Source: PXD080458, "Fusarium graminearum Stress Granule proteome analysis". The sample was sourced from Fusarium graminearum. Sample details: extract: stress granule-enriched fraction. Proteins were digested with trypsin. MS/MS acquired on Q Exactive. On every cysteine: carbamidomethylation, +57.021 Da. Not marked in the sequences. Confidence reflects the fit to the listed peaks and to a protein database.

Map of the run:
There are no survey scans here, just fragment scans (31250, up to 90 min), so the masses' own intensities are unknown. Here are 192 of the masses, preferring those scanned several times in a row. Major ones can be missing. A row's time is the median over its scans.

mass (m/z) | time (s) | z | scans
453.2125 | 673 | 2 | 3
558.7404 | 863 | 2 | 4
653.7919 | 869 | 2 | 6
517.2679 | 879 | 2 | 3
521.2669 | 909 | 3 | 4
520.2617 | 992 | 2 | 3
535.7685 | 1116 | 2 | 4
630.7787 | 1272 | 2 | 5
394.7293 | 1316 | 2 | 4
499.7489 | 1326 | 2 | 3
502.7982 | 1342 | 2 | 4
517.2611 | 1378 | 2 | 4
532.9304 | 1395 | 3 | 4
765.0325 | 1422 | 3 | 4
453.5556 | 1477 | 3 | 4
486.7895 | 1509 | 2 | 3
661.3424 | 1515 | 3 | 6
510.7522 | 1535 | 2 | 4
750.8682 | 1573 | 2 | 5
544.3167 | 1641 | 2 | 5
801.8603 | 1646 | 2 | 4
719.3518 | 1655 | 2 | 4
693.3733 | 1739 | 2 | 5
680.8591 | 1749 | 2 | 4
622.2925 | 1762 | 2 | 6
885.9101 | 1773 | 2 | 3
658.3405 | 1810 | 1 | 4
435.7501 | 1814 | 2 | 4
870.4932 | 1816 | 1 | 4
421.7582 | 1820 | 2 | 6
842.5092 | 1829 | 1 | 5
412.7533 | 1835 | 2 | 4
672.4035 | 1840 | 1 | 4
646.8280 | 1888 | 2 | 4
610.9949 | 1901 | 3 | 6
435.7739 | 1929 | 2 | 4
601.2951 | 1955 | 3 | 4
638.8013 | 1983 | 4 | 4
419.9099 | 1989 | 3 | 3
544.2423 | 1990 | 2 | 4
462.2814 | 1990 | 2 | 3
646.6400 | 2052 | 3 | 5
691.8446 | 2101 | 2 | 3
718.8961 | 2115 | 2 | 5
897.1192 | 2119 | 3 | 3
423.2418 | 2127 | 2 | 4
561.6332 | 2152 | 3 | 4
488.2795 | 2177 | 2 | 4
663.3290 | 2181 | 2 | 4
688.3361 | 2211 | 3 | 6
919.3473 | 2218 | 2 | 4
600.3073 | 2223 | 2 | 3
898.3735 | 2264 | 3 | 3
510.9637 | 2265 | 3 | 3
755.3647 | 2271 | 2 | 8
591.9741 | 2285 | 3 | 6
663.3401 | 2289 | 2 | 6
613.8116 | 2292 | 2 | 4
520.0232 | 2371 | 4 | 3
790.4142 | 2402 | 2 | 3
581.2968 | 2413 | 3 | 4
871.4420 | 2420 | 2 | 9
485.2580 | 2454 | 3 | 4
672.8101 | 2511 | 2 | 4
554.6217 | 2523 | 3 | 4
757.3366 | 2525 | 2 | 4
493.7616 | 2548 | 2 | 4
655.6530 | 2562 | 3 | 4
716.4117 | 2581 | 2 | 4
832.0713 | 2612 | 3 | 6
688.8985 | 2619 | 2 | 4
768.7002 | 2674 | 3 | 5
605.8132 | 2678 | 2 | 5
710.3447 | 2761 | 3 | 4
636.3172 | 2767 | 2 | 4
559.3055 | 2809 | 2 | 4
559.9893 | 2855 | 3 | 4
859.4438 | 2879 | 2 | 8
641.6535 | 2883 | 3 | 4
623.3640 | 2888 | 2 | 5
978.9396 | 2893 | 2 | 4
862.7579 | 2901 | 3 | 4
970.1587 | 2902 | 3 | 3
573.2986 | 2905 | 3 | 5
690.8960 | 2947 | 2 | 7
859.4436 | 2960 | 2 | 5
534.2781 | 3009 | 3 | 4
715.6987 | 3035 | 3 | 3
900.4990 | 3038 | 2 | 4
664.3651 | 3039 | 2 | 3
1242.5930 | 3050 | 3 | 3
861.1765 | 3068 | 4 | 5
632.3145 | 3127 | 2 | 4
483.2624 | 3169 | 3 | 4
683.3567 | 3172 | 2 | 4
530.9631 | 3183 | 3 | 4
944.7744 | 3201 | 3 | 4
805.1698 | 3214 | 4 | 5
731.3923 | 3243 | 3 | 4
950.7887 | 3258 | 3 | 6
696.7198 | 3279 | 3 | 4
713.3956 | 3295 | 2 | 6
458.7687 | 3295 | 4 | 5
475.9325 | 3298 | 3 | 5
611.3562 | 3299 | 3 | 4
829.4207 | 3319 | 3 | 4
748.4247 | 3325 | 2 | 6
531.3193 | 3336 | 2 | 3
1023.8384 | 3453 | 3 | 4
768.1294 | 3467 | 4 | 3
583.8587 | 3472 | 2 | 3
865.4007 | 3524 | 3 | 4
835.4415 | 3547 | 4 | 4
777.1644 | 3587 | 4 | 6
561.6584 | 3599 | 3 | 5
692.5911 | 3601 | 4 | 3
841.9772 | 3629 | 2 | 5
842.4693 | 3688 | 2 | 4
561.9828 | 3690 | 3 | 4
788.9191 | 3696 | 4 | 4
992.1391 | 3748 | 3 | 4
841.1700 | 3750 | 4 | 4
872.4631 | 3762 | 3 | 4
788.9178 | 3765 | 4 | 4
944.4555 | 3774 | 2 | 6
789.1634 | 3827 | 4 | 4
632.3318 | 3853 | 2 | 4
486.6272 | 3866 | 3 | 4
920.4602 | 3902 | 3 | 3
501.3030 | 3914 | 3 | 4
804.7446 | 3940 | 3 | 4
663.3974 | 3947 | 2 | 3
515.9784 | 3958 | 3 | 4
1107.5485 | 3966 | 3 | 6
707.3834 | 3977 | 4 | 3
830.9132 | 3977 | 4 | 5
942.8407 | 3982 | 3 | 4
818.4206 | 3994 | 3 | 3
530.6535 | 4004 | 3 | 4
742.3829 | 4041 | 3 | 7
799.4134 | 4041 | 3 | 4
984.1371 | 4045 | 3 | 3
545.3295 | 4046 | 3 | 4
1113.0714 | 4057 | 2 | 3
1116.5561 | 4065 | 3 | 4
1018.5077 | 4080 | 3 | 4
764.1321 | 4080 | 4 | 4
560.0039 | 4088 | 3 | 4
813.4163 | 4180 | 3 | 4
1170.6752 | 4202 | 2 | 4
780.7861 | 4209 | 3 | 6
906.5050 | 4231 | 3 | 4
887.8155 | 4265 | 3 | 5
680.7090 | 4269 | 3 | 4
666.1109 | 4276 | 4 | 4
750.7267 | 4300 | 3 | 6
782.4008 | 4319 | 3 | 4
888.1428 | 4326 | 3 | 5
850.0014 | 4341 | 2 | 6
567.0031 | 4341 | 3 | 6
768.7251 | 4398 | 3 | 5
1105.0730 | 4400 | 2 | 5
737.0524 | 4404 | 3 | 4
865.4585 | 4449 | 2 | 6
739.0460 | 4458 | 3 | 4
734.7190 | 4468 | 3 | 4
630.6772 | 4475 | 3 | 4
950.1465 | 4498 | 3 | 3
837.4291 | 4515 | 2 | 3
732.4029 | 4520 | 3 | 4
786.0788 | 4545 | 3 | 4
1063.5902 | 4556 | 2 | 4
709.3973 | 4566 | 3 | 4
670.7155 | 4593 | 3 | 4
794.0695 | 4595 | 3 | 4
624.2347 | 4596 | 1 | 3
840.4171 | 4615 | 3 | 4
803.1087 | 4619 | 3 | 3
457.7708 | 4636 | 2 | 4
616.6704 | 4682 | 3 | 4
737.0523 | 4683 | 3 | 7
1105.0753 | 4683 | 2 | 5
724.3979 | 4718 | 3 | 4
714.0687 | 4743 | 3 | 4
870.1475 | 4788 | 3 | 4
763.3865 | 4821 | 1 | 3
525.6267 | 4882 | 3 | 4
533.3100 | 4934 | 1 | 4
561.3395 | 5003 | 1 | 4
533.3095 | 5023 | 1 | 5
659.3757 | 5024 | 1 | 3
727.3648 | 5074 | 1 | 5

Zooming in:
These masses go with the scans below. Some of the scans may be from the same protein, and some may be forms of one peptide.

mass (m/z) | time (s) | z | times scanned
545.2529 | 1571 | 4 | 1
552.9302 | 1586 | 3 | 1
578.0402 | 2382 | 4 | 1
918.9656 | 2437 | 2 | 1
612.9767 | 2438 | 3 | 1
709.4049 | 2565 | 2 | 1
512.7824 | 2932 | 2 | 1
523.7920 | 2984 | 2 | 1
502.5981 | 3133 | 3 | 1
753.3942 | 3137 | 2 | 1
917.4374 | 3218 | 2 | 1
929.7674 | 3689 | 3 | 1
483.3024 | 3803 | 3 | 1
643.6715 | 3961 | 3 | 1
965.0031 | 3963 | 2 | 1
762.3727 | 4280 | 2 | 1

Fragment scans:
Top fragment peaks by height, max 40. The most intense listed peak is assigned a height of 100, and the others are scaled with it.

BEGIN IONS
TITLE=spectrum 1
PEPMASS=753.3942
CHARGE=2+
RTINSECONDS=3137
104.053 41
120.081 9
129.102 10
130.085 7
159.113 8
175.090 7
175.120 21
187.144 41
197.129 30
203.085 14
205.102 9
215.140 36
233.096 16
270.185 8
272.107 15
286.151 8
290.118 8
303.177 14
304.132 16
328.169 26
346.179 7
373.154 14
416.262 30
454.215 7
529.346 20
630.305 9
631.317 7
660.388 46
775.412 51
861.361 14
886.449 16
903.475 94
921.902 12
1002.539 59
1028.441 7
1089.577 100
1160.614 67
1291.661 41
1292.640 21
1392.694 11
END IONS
Peptide: ITMASVQDMIIQR (very strong)
Source protein: Guanine nucleotide-binding protein alpha-2 subunit (FUG_LOCUS179026, A0A2H3GLZ1, Gibberella zeae)
Peak assignments:
M immonium 104.053
int MA-CO 175.090
y1 175.120
a2 187.144
b2-H2O 197.129
int MA 203.085
int TM-CO 205.102
b2 215.140
int TM 233.096
int MAS-H2O 272.107
y2-NH3 286.151
int MAS 290.118
y2 303.177
int TMA 304.132
b3-H2O 328.169
b3 346.179
y3 416.262
y4 529.346
y5 660.388
y6 775.412
y7-NH3 886.449
y7 903.475
y8 1002.539
y9 1089.577
y10 1160.614
y11 1291.661
y12 1392.694

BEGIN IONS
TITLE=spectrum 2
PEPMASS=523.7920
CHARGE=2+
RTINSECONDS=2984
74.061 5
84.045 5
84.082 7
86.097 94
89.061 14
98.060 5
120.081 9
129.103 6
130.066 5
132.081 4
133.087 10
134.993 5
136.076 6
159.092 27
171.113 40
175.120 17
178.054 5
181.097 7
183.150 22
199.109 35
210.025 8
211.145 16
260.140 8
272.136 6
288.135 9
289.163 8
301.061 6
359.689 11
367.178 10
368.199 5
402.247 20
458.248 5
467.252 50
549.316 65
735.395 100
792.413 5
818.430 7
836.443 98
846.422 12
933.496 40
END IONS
Peptide: IPTWFINR (very strong)
Source protein: Uncharacterized protein (FUG_LOCUS507896, A0A2H3FLD1, Gibberella zeae)
Peak assignments:
T immonium 74.061
L/I immonium 86.097
F immonium 120.081
W immonium 159.092
int PT-CO 171.113
y1 175.120
int PT-H2O 181.097
a2 183.150
int PT 199.109
b2 211.145
int TW-CO 260.140
y2-NH3 272.136
int TW 288.135
y2 289.163
y5-NH3++ 359.689
y5++ 368.199
y3 402.247
y7-H2O++ 458.248
y7++ 467.252
y4 549.316
y5 735.395
y6-H2O 818.430
y6 836.443
y7 933.496

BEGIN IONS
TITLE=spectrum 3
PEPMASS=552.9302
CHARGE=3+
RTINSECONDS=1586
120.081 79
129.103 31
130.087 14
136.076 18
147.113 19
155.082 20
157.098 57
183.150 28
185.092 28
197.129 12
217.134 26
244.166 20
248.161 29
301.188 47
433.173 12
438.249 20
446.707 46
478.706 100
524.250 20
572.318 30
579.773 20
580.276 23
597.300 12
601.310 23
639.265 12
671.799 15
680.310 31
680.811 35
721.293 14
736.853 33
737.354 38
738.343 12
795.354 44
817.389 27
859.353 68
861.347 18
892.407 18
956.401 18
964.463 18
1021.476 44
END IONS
Peptide: SPISNHGFTDYHGPK (very strong)
Source protein: Guanine nucleotide-binding protein alpha-2 subunit (FUG_LOCUS179026, A0A2H3GLZ1, Gibberella zeae)
Peak assignments:
F immonium 120.081
y1-H2O 129.103
y1-NH3 130.087
Y immonium 136.076
y1 147.113
int GP 155.082
a2 157.098
b2 185.092
y2 244.166
y3 301.188
y4 438.249
y10++ 579.773
y10++ 13C 580.276
y5 601.310
y12-NH3++ 671.799
y12++ 680.310
y12++ 13C 680.811
y13++ 736.853
y13++ 13C 737.354
y7 817.389
y8 964.463
y9 1021.476

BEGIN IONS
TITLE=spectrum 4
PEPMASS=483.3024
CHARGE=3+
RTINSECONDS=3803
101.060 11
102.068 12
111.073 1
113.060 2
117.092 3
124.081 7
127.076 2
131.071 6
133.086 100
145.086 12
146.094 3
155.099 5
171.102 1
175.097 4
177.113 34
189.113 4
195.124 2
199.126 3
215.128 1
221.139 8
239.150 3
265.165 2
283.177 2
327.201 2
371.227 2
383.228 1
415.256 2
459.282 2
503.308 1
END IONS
Peptide: unknown

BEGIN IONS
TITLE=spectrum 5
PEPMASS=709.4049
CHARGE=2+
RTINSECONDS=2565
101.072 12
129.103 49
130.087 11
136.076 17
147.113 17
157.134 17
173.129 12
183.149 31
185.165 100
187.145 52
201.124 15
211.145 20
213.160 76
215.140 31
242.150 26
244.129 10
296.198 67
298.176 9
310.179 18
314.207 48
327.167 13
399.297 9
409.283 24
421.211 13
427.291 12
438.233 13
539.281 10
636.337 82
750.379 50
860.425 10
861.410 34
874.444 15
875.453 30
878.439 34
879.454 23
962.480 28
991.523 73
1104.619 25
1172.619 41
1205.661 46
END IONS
Peptide: IVTILQNPTQYK (very strong)
Source protein: Uncharacterized protein (FUG_LOCUS507896, A0A2H3FLD1, Gibberella zeae)
Peak assignments:
Q immonium 101.072
y1-H2O 129.103
y1-NH3 130.087
Y immonium 136.076
y1 147.113
int VT-CO 173.129
a2 185.165
int TI-CO 187.145
int VT 201.124
b2 213.160
int TI 215.140
int LQ 242.150
b3-H2O 296.198
y2 310.179
b3 314.207
int PTQ 327.167
a4 399.297
b4-H2O 409.283
y3-NH3 421.211
b4 427.291
y3 438.233
y4 539.281
y5 636.337
y6 750.379
y7-H2O 860.425
y7-NH3 861.410
y7 878.439
y8 991.523
y9 1104.619
y10 1205.661

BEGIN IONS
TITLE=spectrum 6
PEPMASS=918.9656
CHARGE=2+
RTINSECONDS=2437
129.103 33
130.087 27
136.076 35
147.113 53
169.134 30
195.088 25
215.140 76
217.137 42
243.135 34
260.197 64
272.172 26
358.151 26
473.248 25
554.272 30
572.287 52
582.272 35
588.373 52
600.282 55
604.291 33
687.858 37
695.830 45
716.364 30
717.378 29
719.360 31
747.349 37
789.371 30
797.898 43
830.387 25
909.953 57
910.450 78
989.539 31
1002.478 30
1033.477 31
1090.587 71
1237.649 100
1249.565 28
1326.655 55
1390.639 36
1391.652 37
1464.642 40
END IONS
Peptide: EIYGHFTNATDTNLLK (strong)
Source protein: Guanine nucleotide-binding protein alpha-2 subunit (FUG_LOCUS179026, A0A2H3GLZ1, Gibberella zeae)
Peak assignments:
y1-H2O 129.103
y1-NH3 130.087
Y immonium 136.076
y1 147.113
int GH 195.088
a2 215.140
b2 243.135
y2 260.197
int YGH 358.151
a5 572.287
b5-H2O 582.272
y5 588.373
b5 600.282
y12++ 687.858
y13++ 716.364
b6 747.349
b14++ 789.371
y14++ 797.898
b7-H2O 830.387
prec-H2O++ 909.953
prec-NH3++ 910.450
y9 989.539
b9 1033.477
y10 1090.587
y11 1237.649
b11 1249.565
b13 1464.642

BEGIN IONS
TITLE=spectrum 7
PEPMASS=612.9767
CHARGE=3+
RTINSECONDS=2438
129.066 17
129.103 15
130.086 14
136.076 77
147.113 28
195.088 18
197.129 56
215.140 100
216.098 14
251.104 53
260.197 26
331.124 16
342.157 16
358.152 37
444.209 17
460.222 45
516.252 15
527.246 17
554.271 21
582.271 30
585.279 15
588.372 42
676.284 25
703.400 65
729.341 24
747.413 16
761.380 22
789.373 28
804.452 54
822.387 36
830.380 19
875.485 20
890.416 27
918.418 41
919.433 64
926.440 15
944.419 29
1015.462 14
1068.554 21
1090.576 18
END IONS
The same neutral mass as scan 6, at another charge and at about the same time. Recurring here: scan 6's b14++, y1, y2, y5 and y10.
Peptide: EIYGHFTNATDTNLLK (strong)
Source protein: Guanine nucleotide-binding protein alpha-2 subunit (FUG_LOCUS179026, A0A2H3GLZ1, Gibberella zeae)
Peak assignments:
y1-H2O 129.103
y1-NH3 130.086
Y immonium 136.076
y1 147.113
int GH 195.088
a2 215.140
int TN 216.098
y2 260.197
int DTN 331.124
int GHF 342.157
int YGH 358.152
int DTNL 444.209
b5-H2O 582.271
y5 588.372
y6 703.400
b6-H2O 729.341
b14++ 789.373
y7 804.452
b7-H2O 830.380
y8 875.485
b9-H2O 1015.462
y10 1090.576

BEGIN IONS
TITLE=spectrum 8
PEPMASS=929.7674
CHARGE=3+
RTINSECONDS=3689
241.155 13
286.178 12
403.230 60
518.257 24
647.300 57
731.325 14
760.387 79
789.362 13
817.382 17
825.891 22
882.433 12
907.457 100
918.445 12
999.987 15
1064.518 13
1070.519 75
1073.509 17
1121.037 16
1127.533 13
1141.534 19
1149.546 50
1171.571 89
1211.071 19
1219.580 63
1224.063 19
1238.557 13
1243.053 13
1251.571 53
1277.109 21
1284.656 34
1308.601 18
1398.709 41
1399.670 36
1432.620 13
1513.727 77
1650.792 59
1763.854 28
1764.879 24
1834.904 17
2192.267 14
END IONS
Peptide: TAIGM(+15.99)GNEYALHDNLTYFIEDIDR (very strong)
Source protein: Guanine nucleotide-binding protein alpha-2 subunit (FUG_LOCUS179026, A0A2H3GLZ1, Gibberella zeae)
Peak assignments:
b3 286.178
y3 403.230
y4 518.257
y5 647.300
y6 760.387
y13-NH3++ 817.382
y13++ 825.891
y14++ 882.433
y7 907.457
y8 1070.519
y18++ 1121.037
y19++ 1149.546
y9 1171.571
y21-CH4SO++ 1219.580
y21-NH3++ 1243.053
y21++ 1251.571
y10 1284.656
y11 1398.709
y12 1513.727
y13 1650.792
y14 1763.854
y15 1834.904

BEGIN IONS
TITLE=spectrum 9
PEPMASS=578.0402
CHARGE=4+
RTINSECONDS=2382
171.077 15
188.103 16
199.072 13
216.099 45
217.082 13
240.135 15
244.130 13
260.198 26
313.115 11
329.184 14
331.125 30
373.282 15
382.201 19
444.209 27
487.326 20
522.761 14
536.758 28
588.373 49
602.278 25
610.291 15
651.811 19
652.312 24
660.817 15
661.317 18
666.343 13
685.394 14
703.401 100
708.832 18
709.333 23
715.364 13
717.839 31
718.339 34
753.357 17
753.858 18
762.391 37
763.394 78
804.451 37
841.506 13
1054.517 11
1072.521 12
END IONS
Against scan 6, the neutral mass is about 472.22 Da heavier. The peaks in common include that scan's y2 and y5. Moved by the same mass: that scan's b2 to 715.364 (b6 here).
Peptide: NTEKEIYGHFTNATDTNLLK (very strong)
Source protein: Guanine nucleotide-binding protein alpha-2 subunit (FUG_LOCUS179026, A0A2H3GLZ1, Gibberella zeae)
Peak assignments:
a2 188.103
b2-NH3 199.072
b2 216.099
int TD 217.082
y2 260.198
int DTN-H2O 313.115
int TNL 329.184
int DTN 331.125
y3 373.282
int DTNL 444.209
y4 487.326
b9++ 536.758
y5 588.373
b5 602.278
b10++ 610.291
b11-H2O++ 651.811
b11-H2O++ 13C 652.312
b11++ 660.817
b11++ 13C 661.317
y6-H2O 685.394
y6 703.401
b12-H2O++ 708.832
b12-H2O++ 13C 709.333
b6 715.364
b12++ 717.839
b12++ 13C 718.339
b13++ 753.357
b13++ 13C 753.858
y7 804.451

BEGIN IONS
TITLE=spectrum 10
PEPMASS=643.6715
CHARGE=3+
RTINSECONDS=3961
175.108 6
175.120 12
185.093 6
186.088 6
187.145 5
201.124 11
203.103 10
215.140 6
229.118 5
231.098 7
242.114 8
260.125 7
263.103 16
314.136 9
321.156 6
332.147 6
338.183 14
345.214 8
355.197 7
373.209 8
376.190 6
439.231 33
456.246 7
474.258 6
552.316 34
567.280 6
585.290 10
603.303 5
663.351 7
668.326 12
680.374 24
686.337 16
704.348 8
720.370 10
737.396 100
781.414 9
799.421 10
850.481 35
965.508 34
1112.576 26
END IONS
Peptide: TTGITETIFDLGQLTYR (very strong)
Source protein: Guanine nucleotide-binding protein alpha-2 subunit (FUG_LOCUS179026, A0A2H3GLZ1, Gibberella zeae)
Peak assignments:
a2 175.108
y1 175.120
b2-H2O 185.093
int GQ 186.088
int IT-CO 187.145
int DL-CO 201.124
b2 203.103
int IT 215.140
int DL 229.118
int TE 231.098
b3-H2O 242.114
b3 260.125
int FD 263.103
int TET-H2O 314.136
y2-NH3 321.156
int TET 332.147
y2 338.183
a4 345.214
b4-H2O 355.197
b4 373.209
int IFD 376.190
y3 439.231
b5-H2O 456.246
b5 474.258
y4 552.316
b6-H2O 585.290
b6 603.303
y5-NH3 663.351
y5 680.374
b7-H2O 686.337
b7 704.348
y6-NH3 720.370
y6 737.396
b8-H2O 799.421
y7 850.481
y8 965.508
y9 1112.576

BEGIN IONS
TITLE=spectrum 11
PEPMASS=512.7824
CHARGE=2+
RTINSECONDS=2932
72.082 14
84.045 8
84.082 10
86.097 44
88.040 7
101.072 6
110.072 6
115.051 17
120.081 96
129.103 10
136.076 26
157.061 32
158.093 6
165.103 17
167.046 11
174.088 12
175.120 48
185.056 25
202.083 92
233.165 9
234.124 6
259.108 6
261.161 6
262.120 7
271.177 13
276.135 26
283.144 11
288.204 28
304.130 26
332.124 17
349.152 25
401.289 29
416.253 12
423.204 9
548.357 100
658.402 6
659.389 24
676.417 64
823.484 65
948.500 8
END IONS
Peptide: SNFQFILR (very strong)
Source protein: Uncharacterized protein (FUG_LOCUS507896, A0A2H3FLD1, Gibberella zeae)
Peak assignments:
Q-NH3 immonium 84.045
L/I immonium 86.097
Q immonium 101.072
F immonium 120.081
y1-NH3 158.093
a2 174.088
y1 175.120
b2-NH3 185.056
b2 202.083
int FI-CO 233.165
int NF-CO 234.124
int FI 261.161
int NF 262.120
y2-NH3 271.177
int FQ 276.135
y2 288.204
b3-NH3 332.124
b3 349.152
y3 401.289
int FQF 423.204
y4 548.357
y5-NH3 659.389
y5 676.417
y6 823.484

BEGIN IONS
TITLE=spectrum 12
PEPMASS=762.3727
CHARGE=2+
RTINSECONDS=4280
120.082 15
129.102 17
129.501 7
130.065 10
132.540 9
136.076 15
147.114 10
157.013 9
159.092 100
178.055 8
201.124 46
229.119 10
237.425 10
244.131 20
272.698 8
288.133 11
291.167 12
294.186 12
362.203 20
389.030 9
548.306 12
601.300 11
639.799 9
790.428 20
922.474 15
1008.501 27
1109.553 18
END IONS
Peptide: DLWTSMLESVASGK (very strong)
Source protein: Chromosome 4, complete genome (FGRAMPH1_01T27141, A0A1C3YLL9, Gibberella zeae)
Peak assignments:
y1-H2O 129.102
y1 147.114
W immonium 159.092
a2 201.124
b2 229.119
int WT 288.133
y3 291.167
y4 362.203
y6 548.306
y12-NH3++ 639.799
y8 790.428
y10 1008.501
y11 1109.553

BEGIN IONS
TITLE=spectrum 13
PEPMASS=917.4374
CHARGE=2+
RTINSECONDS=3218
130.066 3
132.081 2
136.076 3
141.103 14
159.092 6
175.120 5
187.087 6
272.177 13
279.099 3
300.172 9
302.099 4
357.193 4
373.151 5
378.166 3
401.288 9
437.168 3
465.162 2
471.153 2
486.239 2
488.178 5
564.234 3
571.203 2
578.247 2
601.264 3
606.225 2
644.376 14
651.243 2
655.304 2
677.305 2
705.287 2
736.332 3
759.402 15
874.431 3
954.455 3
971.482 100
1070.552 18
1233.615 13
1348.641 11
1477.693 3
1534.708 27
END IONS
Peptide: LWGEDYVPDDQDLLR (very strong)
Source protein: Guanine nucleotide-binding protein alpha-2 subunit (FUG_LOCUS179026, A0A2H3GLZ1, Gibberella zeae)
Peak assignments:
Y immonium 136.076
W immonium 159.092
y1 175.120
a2 272.177
int DY 279.099
b2 300.172
int GED 302.099
b3 357.193
int WGE 373.151
int DYV 378.166
y3 401.288
int GEDY 465.162
b4 486.239
int WGED 488.178
int PDDQD 571.203
b5 601.264
y5 644.376
y6 759.402
y7 874.431
y8-NH3 954.455
y8 971.482
y9 1070.552
y10 1233.615
y11 1348.641
y12 1477.693
y13 1534.708

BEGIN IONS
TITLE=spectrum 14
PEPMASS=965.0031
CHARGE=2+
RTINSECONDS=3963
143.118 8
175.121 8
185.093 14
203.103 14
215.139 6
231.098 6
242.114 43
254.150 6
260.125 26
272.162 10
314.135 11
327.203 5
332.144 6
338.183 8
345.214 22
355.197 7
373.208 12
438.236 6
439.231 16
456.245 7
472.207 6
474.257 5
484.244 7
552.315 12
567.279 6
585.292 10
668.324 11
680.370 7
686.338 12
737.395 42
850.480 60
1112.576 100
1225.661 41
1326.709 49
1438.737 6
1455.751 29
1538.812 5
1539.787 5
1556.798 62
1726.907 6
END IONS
The same neutral mass as scan 10, in a different charge state and at about the same time. Shared peaks include scan 10's y1, y2, y3, y4, y5, y6, y7 and y9.
Peptide: TTGITETIFDLGQLTYR (very strong)
Source protein: Guanine nucleotide-binding protein alpha-2 subunit (FUG_LOCUS179026, A0A2H3GLZ1, Gibberella zeae)
Peak assignments:
y1 175.121
b2-H2O 185.093
b2 203.103
int IT 215.139
int TE 231.098
b3-H2O 242.114
int TGI-H2O 254.150
b3 260.125
int TGI 272.162
int TET-H2O 314.135
int TET 332.144
y2 338.183
a4 345.214
b4-H2O 355.197
b4 373.208
y3 439.231
b5-H2O 456.245
b5 474.257
y4 552.315
b6-H2O 585.292
y5 680.370
b7-H2O 686.338
y6 737.395
y7 850.480
y9 1112.576
y10 1225.661
y11 1326.709
y12-NH3 1438.737
y12 1455.751
y13 1556.798
y15 1726.907

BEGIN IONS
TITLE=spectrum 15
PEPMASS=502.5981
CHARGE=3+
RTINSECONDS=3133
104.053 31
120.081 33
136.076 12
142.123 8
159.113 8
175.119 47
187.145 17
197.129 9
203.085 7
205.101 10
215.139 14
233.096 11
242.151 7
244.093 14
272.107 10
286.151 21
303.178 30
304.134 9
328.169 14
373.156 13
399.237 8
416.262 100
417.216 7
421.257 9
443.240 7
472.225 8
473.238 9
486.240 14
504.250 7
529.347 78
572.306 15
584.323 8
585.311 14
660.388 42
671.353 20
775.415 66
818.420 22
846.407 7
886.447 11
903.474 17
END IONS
The same neutral mass as scan 1, at another charge and at about the same time. The peaks in common include scan 1's b2, y1, y2, y3, y4, y5, y6 and y7.
Peptide: ITMASVQDMIIQR (very strong)
Source protein: Guanine nucleotide-binding protein alpha-2 subunit (FUG_LOCUS179026, A0A2H3GLZ1, Gibberella zeae)
Peak assignments:
M immonium 104.053
y1 175.119
a2 187.145
b2-H2O 197.129
int MA 203.085
int TM-CO 205.101
b2 215.139
int TM 233.096
int IQ 242.151
int QD 244.093
y2-NH3 286.151
y2 303.178
int TMA 304.134
b3-H2O 328.169
y3-NH3 399.237
y3 416.262
b4 417.216
y7-H2O++ 443.240
b5-H2O 486.240
b5 504.250
y4 529.347
b6-H2O 585.311
y5 660.388
y6 775.415
b8 846.407
y7-NH3 886.447
y7 903.474

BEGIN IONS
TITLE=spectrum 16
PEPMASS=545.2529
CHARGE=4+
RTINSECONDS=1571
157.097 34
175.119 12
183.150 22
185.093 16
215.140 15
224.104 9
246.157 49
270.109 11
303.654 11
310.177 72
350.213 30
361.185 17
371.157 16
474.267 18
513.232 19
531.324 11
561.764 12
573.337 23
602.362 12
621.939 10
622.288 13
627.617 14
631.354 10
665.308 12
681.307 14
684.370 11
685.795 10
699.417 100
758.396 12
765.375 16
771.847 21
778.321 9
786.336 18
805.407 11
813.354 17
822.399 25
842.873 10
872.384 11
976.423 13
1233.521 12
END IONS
Compared with scan 3, this peptide measures about 521.21 Da heavier. Recurring here: that scan's b2. Moved by the same mass: that scan's y2 to 765.375 (y6 here), y3 to 822.399 (y7 here).
Peptide: SPISNHGFTDYHGPKDDYK (strong)
Source protein: Guanine nucleotide-binding protein alpha-2 subunit (FUG_LOCUS179026, A0A2H3GLZ1, Gibberella zeae)
Peak assignments:
a2 157.097
b2 185.093
y2 310.177
y9++ 561.764
y16+++ 627.617
y17+++ 665.308
y6 765.375
y13++ 771.847
y7 822.399

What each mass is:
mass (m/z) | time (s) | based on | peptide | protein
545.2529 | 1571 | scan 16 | SPISNHGFTDYHGPKDDYK | Guanine nucleotide-binding protein alpha-2 subunit (A0A2H3GLZ1)
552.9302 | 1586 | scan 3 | SPISNHGFTDYHGPK | Guanine nucleotide-binding protein alpha-2 subunit (A0A2H3GLZ1)
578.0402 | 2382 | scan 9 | NTEKEIYGHFTNATDTNLLK | Guanine nucleotide-binding protein alpha-2 subunit (A0A2H3GLZ1)
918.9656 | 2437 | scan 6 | EIYGHFTNATDTNLLK | Guanine nucleotide-binding protein alpha-2 subunit (A0A2H3GLZ1)
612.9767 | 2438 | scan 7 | EIYGHFTNATDTNLLK | Guanine nucleotide-binding protein alpha-2 subunit (A0A2H3GLZ1)
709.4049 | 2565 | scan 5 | IVTILQNPTQYK | Uncharacterized protein (A0A2H3FLD1)
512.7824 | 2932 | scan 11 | SNFQFILR | Uncharacterized protein (A0A2H3FLD1)
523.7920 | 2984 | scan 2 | IPTWFINR | Uncharacterized protein (A0A2H3FLD1)
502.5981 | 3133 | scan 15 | ITMASVQDMIIQR | Guanine nucleotide-binding protein alpha-2 subunit (A0A2H3GLZ1)
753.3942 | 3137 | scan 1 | ITMASVQDMIIQR | Guanine nucleotide-binding protein alpha-2 subunit (A0A2H3GLZ1)
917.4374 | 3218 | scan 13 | LWGEDYVPDDQDLLR | Guanine nucleotide-binding protein alpha-2 subunit (A0A2H3GLZ1)
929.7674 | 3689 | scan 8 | TAIGM(+15.99)GNEYALHDNLTYFIEDIDR | Guanine nucleotide-binding protein alpha-2 subunit (A0A2H3GLZ1)
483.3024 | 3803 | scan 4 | unknown | -
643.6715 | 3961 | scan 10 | TTGITETIFDLGQLTYR | Guanine nucleotide-binding protein alpha-2 subunit (A0A2H3GLZ1)
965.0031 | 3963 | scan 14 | TTGITETIFDLGQLTYR | Guanine nucleotide-binding protein alpha-2 subunit (A0A2H3GLZ1)
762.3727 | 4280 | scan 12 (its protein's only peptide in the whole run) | DLWTSMLESVASGK | Chromosome 4, complete genome (A0A1C3YLL9) (rests on one peptide)

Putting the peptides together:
- Scans 1, 3, 6, 7, 8, 9, 10, 13, 14, 15 and 16: 8 peptides of Guanine nucleotide-binding protein alpha-2 subunit (FUG_LOCUS179026, A0A2H3GLZ1, Gibberella zeae). These scans cover residues 138-176, 181-197, 281-299 and 315-347 of its 354 residues.
- Scans 2, 5 and 11: 3 peptides of Uncharacterized protein (FUG_LOCUS507896, A0A2H3FLD1, Gibberella zeae). These scans cover residues 9-16 and 69-88 of its 156 residues.